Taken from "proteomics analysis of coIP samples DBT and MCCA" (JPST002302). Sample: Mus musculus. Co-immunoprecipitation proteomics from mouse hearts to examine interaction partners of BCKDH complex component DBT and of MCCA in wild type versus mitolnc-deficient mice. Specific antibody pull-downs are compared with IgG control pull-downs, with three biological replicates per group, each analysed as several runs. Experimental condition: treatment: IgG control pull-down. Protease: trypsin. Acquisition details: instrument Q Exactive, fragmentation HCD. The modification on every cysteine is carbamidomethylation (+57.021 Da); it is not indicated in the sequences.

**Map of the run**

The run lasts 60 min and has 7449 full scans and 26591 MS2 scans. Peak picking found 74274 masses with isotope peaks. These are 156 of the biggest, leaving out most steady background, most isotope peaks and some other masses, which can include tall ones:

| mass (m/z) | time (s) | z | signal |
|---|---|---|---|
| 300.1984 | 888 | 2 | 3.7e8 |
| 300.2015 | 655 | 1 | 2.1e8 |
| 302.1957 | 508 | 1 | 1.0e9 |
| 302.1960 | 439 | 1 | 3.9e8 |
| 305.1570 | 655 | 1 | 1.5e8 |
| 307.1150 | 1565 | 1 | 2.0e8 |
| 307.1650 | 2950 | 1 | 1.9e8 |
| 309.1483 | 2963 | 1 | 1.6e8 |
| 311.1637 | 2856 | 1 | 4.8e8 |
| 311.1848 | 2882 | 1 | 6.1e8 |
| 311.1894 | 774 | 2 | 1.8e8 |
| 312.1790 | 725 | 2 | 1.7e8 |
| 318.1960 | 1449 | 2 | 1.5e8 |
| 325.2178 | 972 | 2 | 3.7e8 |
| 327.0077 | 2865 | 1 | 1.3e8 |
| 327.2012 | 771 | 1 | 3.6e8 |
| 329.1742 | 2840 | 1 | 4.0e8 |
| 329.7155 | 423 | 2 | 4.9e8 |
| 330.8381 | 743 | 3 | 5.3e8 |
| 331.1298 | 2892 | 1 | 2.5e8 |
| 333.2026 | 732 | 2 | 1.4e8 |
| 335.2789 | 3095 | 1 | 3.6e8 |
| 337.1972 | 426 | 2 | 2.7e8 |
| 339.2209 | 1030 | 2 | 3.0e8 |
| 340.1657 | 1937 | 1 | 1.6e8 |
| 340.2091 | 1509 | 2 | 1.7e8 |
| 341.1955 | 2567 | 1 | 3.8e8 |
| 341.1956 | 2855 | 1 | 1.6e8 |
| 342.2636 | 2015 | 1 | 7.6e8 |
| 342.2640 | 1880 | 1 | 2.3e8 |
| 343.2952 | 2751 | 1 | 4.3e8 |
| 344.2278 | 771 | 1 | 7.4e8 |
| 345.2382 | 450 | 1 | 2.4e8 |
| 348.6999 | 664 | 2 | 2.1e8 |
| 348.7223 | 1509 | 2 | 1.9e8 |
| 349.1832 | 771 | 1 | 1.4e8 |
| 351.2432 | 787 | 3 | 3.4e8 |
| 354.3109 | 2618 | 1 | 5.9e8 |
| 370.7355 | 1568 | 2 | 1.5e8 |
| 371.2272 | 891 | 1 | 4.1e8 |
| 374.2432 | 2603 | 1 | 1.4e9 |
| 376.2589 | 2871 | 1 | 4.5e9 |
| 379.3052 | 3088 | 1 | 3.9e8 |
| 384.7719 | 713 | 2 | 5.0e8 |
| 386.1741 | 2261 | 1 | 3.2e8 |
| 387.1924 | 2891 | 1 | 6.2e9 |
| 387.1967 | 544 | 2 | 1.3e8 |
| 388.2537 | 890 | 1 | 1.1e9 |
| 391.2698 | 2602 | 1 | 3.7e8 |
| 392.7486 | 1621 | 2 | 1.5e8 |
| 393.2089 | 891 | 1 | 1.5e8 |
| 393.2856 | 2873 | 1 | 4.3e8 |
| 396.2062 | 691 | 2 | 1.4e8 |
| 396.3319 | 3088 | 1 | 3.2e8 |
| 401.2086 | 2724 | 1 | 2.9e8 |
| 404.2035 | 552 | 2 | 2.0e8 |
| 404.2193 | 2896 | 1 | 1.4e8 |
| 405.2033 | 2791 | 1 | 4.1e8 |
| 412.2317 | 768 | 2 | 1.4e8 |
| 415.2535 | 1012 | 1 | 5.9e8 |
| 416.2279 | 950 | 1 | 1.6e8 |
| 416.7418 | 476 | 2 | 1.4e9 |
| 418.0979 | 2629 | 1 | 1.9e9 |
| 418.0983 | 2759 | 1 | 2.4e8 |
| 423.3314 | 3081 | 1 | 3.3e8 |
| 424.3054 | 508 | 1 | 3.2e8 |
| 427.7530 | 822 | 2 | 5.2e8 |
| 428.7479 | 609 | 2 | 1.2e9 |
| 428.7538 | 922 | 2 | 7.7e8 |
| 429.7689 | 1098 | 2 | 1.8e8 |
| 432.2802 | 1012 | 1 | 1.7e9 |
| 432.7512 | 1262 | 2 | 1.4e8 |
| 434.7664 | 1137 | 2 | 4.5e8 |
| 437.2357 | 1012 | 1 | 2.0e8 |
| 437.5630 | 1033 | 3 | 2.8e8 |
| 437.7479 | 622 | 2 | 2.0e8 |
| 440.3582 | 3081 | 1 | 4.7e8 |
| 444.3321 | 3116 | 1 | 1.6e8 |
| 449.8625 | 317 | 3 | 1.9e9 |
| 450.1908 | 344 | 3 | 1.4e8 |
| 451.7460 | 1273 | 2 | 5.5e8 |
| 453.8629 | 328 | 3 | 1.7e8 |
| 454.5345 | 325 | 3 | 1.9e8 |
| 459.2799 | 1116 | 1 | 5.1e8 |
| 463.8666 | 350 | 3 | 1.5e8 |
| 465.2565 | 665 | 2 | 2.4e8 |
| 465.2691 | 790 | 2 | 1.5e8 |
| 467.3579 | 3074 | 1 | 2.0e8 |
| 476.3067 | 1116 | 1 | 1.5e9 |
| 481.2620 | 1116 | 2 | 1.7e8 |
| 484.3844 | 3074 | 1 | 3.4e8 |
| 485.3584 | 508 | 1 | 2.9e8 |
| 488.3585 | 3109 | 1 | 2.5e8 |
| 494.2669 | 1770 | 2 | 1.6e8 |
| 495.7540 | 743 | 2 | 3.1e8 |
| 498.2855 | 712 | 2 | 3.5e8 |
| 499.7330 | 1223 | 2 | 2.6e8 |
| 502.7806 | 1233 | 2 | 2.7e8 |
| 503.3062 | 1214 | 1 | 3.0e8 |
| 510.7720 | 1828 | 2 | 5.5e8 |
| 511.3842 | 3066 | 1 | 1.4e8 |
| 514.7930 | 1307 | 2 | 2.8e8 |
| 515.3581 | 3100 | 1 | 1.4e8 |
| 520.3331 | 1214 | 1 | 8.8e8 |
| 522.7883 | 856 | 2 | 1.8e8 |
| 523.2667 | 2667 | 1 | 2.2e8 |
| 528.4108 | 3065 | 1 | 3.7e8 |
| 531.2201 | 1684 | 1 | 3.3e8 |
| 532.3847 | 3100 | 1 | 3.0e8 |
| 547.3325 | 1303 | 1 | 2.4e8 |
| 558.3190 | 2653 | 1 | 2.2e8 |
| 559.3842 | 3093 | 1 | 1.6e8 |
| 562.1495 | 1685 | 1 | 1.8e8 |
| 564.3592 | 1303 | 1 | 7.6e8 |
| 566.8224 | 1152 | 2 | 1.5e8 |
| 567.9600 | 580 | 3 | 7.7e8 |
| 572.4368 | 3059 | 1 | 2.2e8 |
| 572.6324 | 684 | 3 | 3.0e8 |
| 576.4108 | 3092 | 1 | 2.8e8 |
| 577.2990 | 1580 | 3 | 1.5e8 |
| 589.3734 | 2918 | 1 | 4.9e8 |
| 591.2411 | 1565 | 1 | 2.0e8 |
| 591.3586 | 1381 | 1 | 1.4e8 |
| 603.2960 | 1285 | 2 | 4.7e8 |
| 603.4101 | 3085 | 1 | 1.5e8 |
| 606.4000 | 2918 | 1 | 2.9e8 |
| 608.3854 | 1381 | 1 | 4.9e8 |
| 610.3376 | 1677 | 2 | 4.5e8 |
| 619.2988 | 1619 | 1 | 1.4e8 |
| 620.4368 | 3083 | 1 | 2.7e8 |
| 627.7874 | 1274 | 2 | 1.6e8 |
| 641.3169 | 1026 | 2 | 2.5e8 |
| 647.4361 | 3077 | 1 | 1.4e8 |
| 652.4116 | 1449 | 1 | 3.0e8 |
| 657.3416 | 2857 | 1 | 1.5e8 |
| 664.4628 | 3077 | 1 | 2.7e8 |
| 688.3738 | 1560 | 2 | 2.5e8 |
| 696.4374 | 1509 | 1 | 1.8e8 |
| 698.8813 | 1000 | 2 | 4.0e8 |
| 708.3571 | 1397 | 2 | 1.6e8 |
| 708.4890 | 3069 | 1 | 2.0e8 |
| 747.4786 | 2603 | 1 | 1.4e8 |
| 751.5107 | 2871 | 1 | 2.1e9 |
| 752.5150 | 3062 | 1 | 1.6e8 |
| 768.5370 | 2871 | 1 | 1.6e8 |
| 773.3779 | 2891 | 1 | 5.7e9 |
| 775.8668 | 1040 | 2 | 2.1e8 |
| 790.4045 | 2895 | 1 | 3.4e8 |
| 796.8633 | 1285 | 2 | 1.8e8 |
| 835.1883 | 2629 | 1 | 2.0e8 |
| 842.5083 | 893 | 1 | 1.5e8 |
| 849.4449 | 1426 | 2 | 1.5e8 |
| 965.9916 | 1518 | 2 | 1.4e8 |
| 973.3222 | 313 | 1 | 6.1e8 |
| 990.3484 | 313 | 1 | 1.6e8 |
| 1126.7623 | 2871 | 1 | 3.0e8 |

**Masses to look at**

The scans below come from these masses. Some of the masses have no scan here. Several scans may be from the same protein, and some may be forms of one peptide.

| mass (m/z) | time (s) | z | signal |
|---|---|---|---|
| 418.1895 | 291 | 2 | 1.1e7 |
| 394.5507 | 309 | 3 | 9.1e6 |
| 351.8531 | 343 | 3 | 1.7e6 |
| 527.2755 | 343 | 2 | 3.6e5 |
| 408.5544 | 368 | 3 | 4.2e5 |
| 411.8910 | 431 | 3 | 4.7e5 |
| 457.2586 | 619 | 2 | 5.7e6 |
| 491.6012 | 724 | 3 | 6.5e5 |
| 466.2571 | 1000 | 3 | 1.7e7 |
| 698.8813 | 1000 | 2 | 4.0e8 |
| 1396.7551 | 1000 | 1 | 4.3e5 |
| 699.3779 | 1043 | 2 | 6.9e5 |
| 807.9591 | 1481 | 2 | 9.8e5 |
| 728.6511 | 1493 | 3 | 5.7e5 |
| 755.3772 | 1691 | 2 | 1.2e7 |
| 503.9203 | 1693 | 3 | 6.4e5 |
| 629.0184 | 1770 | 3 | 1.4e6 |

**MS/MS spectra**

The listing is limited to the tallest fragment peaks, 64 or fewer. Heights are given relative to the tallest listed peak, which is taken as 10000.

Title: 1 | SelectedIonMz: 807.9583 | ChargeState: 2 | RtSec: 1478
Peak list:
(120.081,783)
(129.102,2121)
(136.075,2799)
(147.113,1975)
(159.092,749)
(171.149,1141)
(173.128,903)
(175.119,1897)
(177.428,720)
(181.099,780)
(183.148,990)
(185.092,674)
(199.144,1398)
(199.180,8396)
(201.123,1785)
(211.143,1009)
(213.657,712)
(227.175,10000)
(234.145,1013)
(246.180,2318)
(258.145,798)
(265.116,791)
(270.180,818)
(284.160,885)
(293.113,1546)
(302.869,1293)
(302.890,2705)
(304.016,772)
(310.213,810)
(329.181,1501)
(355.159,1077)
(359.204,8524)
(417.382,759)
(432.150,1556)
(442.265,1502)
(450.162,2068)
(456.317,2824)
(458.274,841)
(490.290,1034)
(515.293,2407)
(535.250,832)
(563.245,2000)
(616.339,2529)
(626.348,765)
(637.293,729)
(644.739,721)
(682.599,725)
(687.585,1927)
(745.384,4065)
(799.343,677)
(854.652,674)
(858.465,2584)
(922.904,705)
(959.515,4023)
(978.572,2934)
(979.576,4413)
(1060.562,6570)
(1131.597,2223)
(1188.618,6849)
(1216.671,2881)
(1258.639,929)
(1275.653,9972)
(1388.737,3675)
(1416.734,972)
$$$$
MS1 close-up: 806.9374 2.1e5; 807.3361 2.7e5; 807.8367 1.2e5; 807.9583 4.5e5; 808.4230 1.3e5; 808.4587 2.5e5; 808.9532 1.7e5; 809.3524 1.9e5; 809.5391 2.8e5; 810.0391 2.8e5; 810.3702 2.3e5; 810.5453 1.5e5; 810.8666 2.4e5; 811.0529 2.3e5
Shortlist: unassigned

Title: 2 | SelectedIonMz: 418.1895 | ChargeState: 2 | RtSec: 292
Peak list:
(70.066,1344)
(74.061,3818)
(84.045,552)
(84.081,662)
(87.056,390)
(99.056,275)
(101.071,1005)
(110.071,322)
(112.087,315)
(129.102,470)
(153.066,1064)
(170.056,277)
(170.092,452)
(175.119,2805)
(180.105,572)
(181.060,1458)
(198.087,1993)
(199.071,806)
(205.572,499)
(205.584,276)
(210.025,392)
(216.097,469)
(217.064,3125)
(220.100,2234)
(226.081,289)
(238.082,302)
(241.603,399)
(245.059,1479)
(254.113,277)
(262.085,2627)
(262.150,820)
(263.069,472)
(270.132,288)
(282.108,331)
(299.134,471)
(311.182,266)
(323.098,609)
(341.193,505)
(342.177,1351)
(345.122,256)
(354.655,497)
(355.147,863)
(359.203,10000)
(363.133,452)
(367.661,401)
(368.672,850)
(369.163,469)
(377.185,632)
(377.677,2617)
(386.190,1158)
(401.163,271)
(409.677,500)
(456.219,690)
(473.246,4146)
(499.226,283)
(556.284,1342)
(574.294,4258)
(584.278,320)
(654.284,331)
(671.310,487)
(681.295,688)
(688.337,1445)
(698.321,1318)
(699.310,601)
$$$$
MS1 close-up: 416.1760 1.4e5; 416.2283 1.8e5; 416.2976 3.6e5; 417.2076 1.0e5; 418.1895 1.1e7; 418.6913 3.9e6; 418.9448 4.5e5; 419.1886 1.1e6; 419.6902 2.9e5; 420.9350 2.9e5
Shortlist:
  M[Oxidation]NTNPSR - very strong
From: Large ribosomal subunit protein uL13 (Rpl13a, P19253)
Fragment annotation: 70.066 is imm(P), 74.061 is imm(T), 87.056 is imm(N), 112.087 is imm(R-NH3), 175.119 is y1, 198.087 is b2-CH4SO, 216.097 is internal NT, 245.059 is b2-NH3, 262.085 is b2, 262.150 is y2, 299.134 is b3-CH4SO, 341.193 is y3-H2O, 342.177 is y3-NH3, 345.122 is b3-H2O, 359.203 is y3, 363.133 is b3, 386.190 is prec-CH4SO++, 409.677 is prec-NH3++, 456.219 is y4-NH3, 473.246 is y4, 556.284 is y5-H2O, 574.294 is y5, 671.310 is y6-NH3, 688.337 is y6

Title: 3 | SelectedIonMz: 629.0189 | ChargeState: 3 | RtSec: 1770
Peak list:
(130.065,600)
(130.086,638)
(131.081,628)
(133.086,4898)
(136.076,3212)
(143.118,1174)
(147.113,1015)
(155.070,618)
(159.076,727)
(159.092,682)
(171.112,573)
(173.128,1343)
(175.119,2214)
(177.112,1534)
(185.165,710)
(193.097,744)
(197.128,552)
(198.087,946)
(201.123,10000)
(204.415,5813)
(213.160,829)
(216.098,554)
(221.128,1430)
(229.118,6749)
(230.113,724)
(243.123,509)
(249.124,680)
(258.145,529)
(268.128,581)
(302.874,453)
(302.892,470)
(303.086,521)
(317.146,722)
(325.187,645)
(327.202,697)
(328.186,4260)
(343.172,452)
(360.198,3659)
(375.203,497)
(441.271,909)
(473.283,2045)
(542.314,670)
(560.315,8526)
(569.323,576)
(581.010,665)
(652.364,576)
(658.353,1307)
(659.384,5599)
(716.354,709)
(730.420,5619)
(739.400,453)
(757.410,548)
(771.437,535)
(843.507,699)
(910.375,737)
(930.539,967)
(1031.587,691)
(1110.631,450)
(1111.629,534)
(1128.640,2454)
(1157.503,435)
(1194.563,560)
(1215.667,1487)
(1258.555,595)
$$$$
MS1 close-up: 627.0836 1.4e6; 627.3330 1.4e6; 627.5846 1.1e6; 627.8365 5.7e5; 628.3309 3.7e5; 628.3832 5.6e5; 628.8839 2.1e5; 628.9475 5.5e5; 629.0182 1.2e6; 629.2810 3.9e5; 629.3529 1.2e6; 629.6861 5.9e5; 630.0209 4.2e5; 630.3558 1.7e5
Shortlist:
  DIVLTQSPTSLAVSLGQR - moderate
Fragment annotation: 143.118 is internal AV-CO, 171.112 is internal AV, 175.119 is y1, 185.165 is internal IV-CO, 198.087 is internal QS-H2O, 201.123 is a2, 213.160 is internal IV, 216.098 is internal QS, 229.118 is b2, 230.113 is internal TQ, 258.145 is internal AVS, 317.146 is internal TQS, 328.186 is b3, 343.172 is y3-NH3, 360.198 is y3, 441.271 is b4, 473.283 is y4, 542.314 is b5, 560.315 is y5, 652.364 is b6-H2O, 659.384 is y6, 730.420 is y7, 739.400 is b7-H2O, 757.410 is b7, 843.507 is y8, 930.539 is y9, 1031.587 is y10, 1110.631 is y11-H2O, 1111.629 is y11-H2O iso1, 1128.640 is y11, 1215.667 is y12

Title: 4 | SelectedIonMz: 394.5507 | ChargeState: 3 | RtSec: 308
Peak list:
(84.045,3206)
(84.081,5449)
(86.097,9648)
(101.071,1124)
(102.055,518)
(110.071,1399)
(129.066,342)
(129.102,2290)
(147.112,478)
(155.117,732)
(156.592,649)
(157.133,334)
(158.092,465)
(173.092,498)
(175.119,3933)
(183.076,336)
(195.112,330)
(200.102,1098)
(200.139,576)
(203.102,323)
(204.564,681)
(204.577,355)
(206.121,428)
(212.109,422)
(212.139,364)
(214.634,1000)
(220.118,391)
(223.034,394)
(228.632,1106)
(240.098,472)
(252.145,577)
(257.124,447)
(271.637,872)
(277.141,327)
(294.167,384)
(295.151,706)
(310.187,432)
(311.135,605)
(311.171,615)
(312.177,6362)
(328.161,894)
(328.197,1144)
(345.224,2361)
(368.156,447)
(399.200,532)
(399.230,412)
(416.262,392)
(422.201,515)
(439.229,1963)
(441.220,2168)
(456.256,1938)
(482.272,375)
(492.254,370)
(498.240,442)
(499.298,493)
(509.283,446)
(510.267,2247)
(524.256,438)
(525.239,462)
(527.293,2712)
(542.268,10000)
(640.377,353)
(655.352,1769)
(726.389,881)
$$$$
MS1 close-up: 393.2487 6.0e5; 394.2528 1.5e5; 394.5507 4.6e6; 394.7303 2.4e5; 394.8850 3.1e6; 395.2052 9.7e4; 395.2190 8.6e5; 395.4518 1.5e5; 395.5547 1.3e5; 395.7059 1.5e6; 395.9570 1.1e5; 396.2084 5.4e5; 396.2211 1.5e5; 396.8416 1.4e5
Shortlist:
  KAQQAITEHR - very strong
From: Small ribosomal subunit protein mS26 (Mrps26, Q80ZS3)
Fragment annotation: 84.045 is imm(E-H2O), 84.081 is imm(K-NH3), 86.097 is imm(L/I), 101.071 is imm(Q), 102.055 is imm(E), 110.071 is imm(H), 156.592 is y2++, 158.092 is y1-NH3, 175.119 is y1, 200.102 is internal AQ, 200.139 is b2, 212.109 is y3-H2O++, 220.118 is b4-NH3++, 228.632 is b4++, 257.124 is internal QQ, 271.637 is y4++, 294.167 is y2-H2O, 295.151 is y2-NH3, 310.187 is b3-H2O, 311.171 is b3-NH3, 312.177 is y2, 328.161 is internal AQQ, 328.197 is b3, 368.156 is internal TEH, 399.200 is internal AQQA, 439.229 is b4-NH3, 441.220 is y3, 456.256 is b4, 499.298 is a5, 509.283 is b5-H2O, 510.267 is b5-NH3, 524.256 is y4-H2O, 525.239 is y4-NH3, 527.293 is b5, 542.268 is y4, 640.377 is b6, 655.352 is y5, 726.389 is y6

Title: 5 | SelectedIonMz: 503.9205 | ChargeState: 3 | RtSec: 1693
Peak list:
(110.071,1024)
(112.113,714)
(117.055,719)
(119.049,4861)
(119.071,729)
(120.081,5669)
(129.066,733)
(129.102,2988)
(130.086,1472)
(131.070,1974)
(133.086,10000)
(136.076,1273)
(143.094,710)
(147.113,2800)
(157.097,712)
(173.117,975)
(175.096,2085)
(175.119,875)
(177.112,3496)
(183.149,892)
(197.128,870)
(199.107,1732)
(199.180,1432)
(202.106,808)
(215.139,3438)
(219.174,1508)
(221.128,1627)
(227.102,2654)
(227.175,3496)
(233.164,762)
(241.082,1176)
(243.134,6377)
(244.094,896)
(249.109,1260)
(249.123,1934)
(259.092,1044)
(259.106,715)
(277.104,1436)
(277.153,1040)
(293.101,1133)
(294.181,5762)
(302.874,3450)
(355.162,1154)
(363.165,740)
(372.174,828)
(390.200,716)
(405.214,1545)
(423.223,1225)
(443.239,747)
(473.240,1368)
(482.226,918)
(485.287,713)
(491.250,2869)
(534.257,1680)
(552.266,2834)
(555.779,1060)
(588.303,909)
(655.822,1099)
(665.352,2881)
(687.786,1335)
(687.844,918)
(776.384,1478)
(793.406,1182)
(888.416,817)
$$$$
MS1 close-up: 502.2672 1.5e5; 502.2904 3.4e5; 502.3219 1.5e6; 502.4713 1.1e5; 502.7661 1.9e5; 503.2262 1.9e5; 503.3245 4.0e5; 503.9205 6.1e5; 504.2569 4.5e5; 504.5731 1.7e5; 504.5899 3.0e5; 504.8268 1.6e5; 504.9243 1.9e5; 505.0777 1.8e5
Shortlist:
  IEFTPEQIEEFK - very strong
From: Myosin light chain 3 (Myl3, P09542)
Fragment annotation: 120.081 is imm(F), 129.102 is y1-H2O, 130.086 is y1-NH3, 147.113 is y1, 215.139 is a2, 243.134 is b2, 277.153 is y2-NH3, 294.181 is y2, 355.162 is internal PEQ, 372.174 is internal IEE, 390.200 is b3, 405.214 is y3-H2O, 423.223 is y3, 473.240 is b4-H2O, 491.250 is b4, 534.257 is y4-H2O, 552.266 is y4, 588.303 is b5, 665.352 is y5, 776.384 is y6-NH3, 793.406 is y6

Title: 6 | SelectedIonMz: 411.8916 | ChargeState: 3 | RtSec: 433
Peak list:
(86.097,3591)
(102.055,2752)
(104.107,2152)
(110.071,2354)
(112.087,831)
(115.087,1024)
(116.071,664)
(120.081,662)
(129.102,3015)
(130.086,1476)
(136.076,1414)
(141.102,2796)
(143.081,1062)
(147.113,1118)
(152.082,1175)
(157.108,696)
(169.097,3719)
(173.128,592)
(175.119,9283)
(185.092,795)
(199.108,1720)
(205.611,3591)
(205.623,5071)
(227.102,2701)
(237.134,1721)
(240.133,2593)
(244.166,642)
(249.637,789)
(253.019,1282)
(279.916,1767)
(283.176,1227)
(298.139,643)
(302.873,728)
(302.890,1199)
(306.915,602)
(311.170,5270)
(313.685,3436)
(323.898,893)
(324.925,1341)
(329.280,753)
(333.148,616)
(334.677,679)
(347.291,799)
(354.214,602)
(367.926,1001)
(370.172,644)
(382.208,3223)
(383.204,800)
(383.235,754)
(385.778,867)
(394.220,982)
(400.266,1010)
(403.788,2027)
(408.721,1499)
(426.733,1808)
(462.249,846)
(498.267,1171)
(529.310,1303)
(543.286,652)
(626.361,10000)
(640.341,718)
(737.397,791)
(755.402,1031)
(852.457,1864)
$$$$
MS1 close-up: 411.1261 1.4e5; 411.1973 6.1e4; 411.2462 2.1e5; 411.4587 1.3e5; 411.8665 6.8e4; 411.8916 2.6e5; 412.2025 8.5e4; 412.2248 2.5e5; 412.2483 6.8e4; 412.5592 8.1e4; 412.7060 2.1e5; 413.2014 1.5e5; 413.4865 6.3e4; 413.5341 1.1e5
Shortlist:
  APAAAPEPERPK - very strong
From: Myosin light chain 3 (Myl3, P09542)
Fragment annotation: 102.055 is imm(E), 112.087 is imm(R-NH3), 129.102 is y1-H2O, 130.086 is y1-NH3, 141.102 is a2, 147.113 is y1, 169.097 is b2, 240.133 is b3, 244.166 is y2, 283.176 is a4, 298.139 is internal APE, 311.170 is b4, 313.685 is y5++, 354.214 is a5, 382.208 is b5, 383.204 is internal PER, 400.266 is y3, 426.733 is y7++, 462.249 is y8++, 529.310 is y4, 626.361 is y5, 737.397 is y6-H2O, 755.402 is y6, 852.457 is y7

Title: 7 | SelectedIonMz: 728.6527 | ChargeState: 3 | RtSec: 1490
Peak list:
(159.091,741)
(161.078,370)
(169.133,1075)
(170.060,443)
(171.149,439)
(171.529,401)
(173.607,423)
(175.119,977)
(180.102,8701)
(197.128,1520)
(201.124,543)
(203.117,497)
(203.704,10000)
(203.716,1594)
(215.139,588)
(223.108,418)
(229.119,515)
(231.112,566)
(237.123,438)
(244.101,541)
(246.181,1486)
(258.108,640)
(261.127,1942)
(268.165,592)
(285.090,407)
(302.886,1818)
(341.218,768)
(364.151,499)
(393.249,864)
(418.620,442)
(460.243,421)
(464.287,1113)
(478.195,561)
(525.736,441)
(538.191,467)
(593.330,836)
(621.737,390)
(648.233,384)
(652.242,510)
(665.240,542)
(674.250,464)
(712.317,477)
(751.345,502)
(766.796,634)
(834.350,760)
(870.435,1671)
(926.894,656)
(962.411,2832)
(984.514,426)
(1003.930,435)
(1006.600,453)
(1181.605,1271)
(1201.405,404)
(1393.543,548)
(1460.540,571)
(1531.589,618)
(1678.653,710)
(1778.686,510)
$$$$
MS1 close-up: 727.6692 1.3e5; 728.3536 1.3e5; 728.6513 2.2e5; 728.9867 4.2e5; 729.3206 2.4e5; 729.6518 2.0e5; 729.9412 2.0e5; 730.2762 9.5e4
Shortlist:
  LM[Oxidation]AGQEDSNGCINYEAFVK plus a sodium ion in place of a proton (+21.982 Da), site not determined - strong
From: Myosin light chain 3 (Myl3, P09542)
Fragment annotation: 197.128 is y3++, 246.181 is y2, 261.127 is b2, 268.165 is b3-CH4SO, 364.151 is internal YEA, 393.249 is y3, 464.287 is y4, 478.195 is internal NYEA, 593.330 is y5, 834.350 is y14++, 870.435 is y7, 926.894 is y16++, 962.411 is y17++

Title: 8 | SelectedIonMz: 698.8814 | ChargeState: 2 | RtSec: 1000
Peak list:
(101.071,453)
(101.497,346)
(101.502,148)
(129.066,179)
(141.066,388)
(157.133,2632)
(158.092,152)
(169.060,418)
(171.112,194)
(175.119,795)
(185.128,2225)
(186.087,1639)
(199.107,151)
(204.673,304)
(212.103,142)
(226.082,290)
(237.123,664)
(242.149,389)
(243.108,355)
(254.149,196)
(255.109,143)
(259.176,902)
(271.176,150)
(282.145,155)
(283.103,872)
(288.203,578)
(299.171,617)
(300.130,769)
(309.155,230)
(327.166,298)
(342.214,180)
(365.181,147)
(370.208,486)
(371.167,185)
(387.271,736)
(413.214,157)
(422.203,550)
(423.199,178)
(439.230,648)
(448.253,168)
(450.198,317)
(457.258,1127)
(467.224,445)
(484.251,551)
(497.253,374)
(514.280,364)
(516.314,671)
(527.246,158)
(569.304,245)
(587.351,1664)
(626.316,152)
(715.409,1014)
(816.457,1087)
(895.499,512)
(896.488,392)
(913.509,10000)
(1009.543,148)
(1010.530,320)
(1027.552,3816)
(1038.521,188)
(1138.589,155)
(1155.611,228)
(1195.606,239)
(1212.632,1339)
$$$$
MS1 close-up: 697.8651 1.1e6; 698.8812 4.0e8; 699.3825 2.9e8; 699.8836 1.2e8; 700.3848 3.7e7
Shortlist:
  ALGQNPTQAEVLR - very strong
From: Myosin light chain 3 (Myl3, P09542)
Fragment annotation: 101.071 is imm(Q), 157.133 is a2, 158.092 is y1-NH3, 171.112 is internal LG, 175.119 is y1, 185.128 is b2, 186.087 is internal GQ, 199.107 is internal PT, 212.103 is internal NP, 242.149 is b3, 243.108 is internal QN, 271.176 is y2-NH3, 288.203 is y2, 299.171 is internal LGQ, 300.130 is internal GQN, 309.155 is internal PTQ-H2O, 327.166 is internal PTQ, 342.214 is a4, 370.208 is b4, 387.271 is y3, 413.214 is internal LGQN, 448.253 is y8-H2O++, 457.258 is y8++, 467.224 is b5-NH3, 484.251 is b5, 514.280 is y9++, 516.314 is y4, 527.246 is internal PTQAE, 569.304 is y10-H2O++, 587.351 is y5, 626.316 is internal PTQAEV, 715.409 is y6, 816.457 is y7, 895.499 is y8-H2O, 896.488 is y8-NH3, 913.509 is y8, 1009.543 is y9-H2O, 1010.530 is y9-NH3, 1027.552 is y9, 1138.589 is y10-NH3, 1155.611 is y10, 1195.606 is y11-NH3, 1212.632 is y11

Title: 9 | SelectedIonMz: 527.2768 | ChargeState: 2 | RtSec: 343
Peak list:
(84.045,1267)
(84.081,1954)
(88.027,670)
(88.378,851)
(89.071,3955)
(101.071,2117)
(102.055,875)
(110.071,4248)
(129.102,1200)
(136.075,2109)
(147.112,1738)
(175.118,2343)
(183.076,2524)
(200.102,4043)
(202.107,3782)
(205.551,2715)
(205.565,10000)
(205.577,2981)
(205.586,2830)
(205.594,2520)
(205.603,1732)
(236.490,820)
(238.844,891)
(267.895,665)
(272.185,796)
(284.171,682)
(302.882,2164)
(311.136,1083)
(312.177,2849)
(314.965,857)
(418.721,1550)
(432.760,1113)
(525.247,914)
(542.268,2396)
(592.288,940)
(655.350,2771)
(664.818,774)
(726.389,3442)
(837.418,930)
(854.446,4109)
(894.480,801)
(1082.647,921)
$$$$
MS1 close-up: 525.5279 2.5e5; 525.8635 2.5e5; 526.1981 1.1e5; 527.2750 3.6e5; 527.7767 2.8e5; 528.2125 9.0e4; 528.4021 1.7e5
Relative to scan 4, the neutral mass is about 128.09 Da lighter. Recurring here: that scan's y1, y2, y4, y5 and y6. Shifted by that mass: that scan's b3 to 200.102 (b2 here).
Shortlist:
  AQQAITEHR - very strong
From: Small ribosomal subunit protein mS26 (Mrps26, Q80ZS3)
Fragment annotation: 84.045 is imm(E-H2O), 101.071 is imm(Q), 102.055 is imm(E), 110.071 is imm(H), 175.118 is y1, 183.076 is b2-NH3, 200.102 is b2, 311.136 is b3-NH3, 312.177 is y2, 418.721 is y7-H2O++, 542.268 is y4, 655.350 is y5, 726.389 is y6, 837.418 is y7-NH3, 854.446 is y7

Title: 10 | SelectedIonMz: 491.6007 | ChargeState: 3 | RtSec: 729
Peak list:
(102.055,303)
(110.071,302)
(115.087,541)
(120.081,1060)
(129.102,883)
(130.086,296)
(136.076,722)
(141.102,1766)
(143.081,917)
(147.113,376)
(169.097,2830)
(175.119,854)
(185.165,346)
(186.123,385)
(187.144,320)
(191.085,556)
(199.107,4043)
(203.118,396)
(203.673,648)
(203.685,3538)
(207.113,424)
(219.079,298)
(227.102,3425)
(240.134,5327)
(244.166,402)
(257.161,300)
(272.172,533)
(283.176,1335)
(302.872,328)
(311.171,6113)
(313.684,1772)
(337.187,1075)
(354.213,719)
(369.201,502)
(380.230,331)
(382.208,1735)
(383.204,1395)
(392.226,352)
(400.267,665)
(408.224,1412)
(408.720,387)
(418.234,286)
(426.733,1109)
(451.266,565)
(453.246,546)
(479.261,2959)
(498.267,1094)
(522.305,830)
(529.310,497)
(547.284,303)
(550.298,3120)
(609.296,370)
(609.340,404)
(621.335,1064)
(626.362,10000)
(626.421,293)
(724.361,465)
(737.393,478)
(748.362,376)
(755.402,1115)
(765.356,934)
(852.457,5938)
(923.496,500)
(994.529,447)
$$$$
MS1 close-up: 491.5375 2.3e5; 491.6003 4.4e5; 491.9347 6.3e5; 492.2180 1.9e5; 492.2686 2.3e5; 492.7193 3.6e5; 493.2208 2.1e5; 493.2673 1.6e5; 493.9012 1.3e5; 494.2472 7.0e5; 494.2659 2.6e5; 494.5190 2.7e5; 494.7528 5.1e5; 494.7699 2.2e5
Compared with scan 6, this peptide measures about 239.13 Da heavier. The peaks in common include that scan's y2, y3, y4, y5, y5++, y6, y7 and y7++. Moved by the same mass: that scan's b2 to 408.224 (b5 here), b3 to 479.261 (b6 here), b4 to 550.298 (b7 here), b5 to 621.335 (b8 here).
Shortlist:
  PAAAPAAAPEPERPK - very strong
From: Myosin light chain 3 (Myl3, P09542)
Fragment annotation: 102.055 is imm(E), 115.087 is internal AA-CO, 129.102 is y1-H2O, 130.086 is y1-NH3, 141.102 is a2, 143.081 is internal AA, 147.113 is y1, 169.097 is b2, 199.107 is internal PE-CO, 227.102 is internal PE, 240.134 is b3, 244.166 is y2, 283.176 is a4, 311.171 is b4, 313.684 is y5++, 369.201 is y6-H2O++, 380.230 is a5, 383.204 is internal PER, 400.267 is y3, 408.224 is b5, 426.733 is y7++, 451.266 is a6, 453.246 is y8-H2O++, 479.261 is b6, 522.305 is a7, 529.310 is y4, 550.298 is b7, 609.296 is internal PEPER, 609.340 is y5-NH3, 621.335 is b8, 626.362 is y5, 737.393 is y6-H2O, 755.402 is y6, 852.457 is y7, 923.496 is y8, 994.529 is y9

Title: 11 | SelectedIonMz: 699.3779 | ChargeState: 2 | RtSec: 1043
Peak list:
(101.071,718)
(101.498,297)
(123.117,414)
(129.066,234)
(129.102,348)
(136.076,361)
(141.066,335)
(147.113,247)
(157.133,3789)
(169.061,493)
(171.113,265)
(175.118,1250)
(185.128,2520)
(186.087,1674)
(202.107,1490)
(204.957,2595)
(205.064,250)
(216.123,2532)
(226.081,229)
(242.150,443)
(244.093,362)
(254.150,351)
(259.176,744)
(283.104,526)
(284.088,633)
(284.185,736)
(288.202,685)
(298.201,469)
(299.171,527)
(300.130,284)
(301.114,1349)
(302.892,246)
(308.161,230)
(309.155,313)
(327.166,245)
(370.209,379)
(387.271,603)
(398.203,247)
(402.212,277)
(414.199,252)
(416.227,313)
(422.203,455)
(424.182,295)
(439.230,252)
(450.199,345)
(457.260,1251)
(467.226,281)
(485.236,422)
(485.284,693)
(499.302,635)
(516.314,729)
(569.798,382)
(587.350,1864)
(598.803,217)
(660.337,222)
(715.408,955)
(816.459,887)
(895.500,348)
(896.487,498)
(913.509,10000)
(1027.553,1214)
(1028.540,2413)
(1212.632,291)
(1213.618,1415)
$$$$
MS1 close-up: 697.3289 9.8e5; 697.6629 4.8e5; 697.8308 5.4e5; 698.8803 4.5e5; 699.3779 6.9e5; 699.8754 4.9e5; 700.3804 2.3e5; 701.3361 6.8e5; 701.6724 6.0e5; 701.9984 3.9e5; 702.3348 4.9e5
Relative to scan 8, the neutral mass is about 0.99 Da heavier. Recurring here: that scan's y2, y3, y4, y5, y6, y7, y8 and y8++. Shifted by that mass: that scan's b5 to 485.236, y9 to 1028.540, y11 to 1213.618.
Shortlist:
  ALGQN[Deamidated]PTQAEVLR - strong
From: Myosin light chain 3 (Myl3, P09542)
Fragment annotation: 101.071 is imm(Q), 157.133 is a2, 171.113 is internal LG, 175.118 is y1, 185.128 is b2, 186.087 is internal GQ, 242.150 is b3, 244.093 is internal QN[Deamidated], 288.202 is y2, 299.171 is internal LGQ, 301.114 is internal GQN[Deamidated], 309.155 is internal PTQ-H2O, 327.166 is internal PTQ, 370.209 is b4, 387.271 is y3, 398.203 is internal PTQA, 414.199 is internal LGQN[Deamidated], 457.260 is y8++, 467.226 is b5-H2O, 485.236 is b5, 516.314 is y4, 569.798 is y10-H2O++, 587.350 is y5, 598.803 is y11-NH3++, 715.408 is y6, 816.459 is y7, 895.500 is y8-H2O, 896.487 is y8-NH3, 913.509 is y8, 1028.540 is y9, 1213.618 is y11

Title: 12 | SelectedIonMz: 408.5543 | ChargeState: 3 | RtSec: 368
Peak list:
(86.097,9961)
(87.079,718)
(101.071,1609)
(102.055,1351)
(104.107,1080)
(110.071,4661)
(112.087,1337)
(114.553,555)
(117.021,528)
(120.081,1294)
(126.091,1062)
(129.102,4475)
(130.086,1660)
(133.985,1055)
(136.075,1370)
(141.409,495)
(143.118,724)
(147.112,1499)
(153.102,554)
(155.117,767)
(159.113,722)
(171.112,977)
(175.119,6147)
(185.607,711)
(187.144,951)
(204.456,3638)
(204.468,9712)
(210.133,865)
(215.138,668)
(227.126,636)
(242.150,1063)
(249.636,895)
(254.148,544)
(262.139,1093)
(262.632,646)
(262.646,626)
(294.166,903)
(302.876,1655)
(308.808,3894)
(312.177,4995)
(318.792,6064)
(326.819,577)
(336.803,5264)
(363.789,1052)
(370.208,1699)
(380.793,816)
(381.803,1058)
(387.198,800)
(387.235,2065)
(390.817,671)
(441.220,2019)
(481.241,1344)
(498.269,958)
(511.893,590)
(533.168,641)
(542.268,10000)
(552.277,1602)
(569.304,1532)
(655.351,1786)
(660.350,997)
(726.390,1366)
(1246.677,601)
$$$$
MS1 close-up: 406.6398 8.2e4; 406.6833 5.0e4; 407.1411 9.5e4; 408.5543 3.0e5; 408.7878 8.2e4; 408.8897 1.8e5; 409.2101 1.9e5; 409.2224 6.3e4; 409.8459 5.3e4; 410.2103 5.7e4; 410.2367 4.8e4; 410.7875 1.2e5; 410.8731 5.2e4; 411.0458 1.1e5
Compared with scan 4, this peptide measures about 42.01 Da heavier. The peaks in common include that scan's y1, y2, y3, y4, y5 and y6. Moved by the same mass, divided by the ion's charge: that scan's b2 to 242.150, b3 to 370.208, b4 to 498.269, b4++ to 249.636, b5 to 569.304.
Shortlist:
  [Acetyl]-KAQQAITEHR - moderate
From: Small ribosomal subunit protein mS26 (Mrps26, Q80ZS3), if the peptide is right
Fragment annotation: 86.097 is imm(L/I), 101.071 is imm(Q), 102.055 is imm(E), 110.071 is imm(H), 112.087 is imm(R-NH3), 143.118 is a1, 171.112 is b1, 175.119 is y1, 185.607 is b3++, 187.144 is internal IT-CO, 215.138 is internal IT, 242.150 is b2, 249.636 is b4++, 262.632 is y4-H2O++, 294.166 is y2-H2O, 312.177 is y2, 370.208 is b3, 441.220 is y3, 481.241 is b4-NH3, 498.269 is b4, 542.268 is y4, 552.277 is b5-NH3, 569.304 is b5, 655.351 is y5, 726.390 is y6

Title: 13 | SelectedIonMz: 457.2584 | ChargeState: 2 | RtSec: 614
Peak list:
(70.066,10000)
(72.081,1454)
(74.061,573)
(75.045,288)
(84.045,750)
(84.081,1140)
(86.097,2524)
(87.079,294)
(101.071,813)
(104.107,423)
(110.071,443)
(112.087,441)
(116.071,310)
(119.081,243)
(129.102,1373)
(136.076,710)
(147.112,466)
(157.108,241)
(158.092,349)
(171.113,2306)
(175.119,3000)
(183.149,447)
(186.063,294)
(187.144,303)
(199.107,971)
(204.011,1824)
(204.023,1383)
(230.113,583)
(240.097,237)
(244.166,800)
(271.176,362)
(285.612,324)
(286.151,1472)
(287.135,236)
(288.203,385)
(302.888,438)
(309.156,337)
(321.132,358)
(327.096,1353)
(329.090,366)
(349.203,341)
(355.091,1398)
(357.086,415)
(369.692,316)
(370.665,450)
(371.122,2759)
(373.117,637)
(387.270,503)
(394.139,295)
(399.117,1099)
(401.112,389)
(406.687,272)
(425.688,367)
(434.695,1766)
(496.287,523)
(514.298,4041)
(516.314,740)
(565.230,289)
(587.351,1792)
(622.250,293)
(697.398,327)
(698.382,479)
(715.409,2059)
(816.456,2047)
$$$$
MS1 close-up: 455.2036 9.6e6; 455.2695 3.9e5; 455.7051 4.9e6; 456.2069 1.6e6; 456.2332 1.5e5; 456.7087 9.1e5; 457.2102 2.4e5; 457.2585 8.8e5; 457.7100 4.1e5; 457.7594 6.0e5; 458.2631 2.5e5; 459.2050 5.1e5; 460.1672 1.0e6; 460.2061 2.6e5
Compared with scan 8, this peptide measures about 483.25 Da lighter. Shared peaks include scan 8's y1, y2, y3, y4, y5, y6 and y7.
Shortlist:
  PTQAEVLR - very strong
From: Myosin light chain 3 (Myl3, P09542)
Fragment annotation: 70.066 is imm(P), 72.081 is imm(V), 74.061 is imm(T), 84.045 is imm(E-H2O), 86.097 is imm(L/I), 101.071 is imm(Q), 112.087 is imm(R-NH3), 157.108 is y1-H2O, 158.092 is y1-NH3, 171.113 is a2, 175.119 is y1, 199.107 is b2, 230.113 is internal TQ, 271.176 is y2-NH3, 288.203 is y2, 309.156 is b3-H2O, 349.203 is y6-H2O++, 387.270 is y3, 516.314 is y4, 587.351 is y5, 697.398 is y6-H2O, 698.382 is y6-NH3, 715.409 is y6, 816.456 is y7

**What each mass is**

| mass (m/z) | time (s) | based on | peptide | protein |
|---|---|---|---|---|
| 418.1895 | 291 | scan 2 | M[Oxidation]NTNPSR | Rpl13a |
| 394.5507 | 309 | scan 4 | KAQQAITEHR | Mrps26 |
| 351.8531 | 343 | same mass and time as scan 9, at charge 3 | AQQAITEHR | Mrps26 |
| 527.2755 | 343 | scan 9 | AQQAITEHR | Mrps26 |
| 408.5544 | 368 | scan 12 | [Acetyl]-KAQQAITEHR (uncertain) | Mrps26, if the peptide is right |
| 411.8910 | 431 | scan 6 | APAAAPEPERPK | Myl3 |
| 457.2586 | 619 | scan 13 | PTQAEVLR | Myl3 |
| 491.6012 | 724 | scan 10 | PAAAPAAAPEPERPK | Myl3 |
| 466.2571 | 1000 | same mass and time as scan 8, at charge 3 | ALGQNPTQAEVLR | Myl3 |
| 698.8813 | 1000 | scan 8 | ALGQNPTQAEVLR | Myl3 |
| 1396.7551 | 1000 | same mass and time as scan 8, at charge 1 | ALGQNPTQAEVLR | Myl3 |
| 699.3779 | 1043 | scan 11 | ALGQN[Deamidated]PTQAEVLR | Myl3 |
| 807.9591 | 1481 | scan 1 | no label | - |
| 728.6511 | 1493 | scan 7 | LM[Oxidation]AGQEDSNGCINYEAFVK, carrying a sodium ion in place of a proton (+21.982 Da) at an undetermined site | Myl3 |
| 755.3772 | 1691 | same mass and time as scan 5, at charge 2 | IEFTPEQIEEFK | Myl3 |
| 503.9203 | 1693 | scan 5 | IEFTPEQIEEFK | Myl3 |
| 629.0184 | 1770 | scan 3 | DIVLTQSPTSLAVSLGQR (uncertain) | - |

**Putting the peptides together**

- Scans 4 and 9: 2 peptides of Small ribosomal subunit protein mS26 (Mrps26, Q80ZS3). These scans cover residues 94-103 of its 200 residues. Scan 12 may belong here too.
- Scans 5, 6, 7, 8, 10, 11 and 13: 6 peptides of Myosin light chain 3 (Myl3, P09542). These scans cover residues 28-42, 53-64, 91-103 and 181-199 of its 204 residues.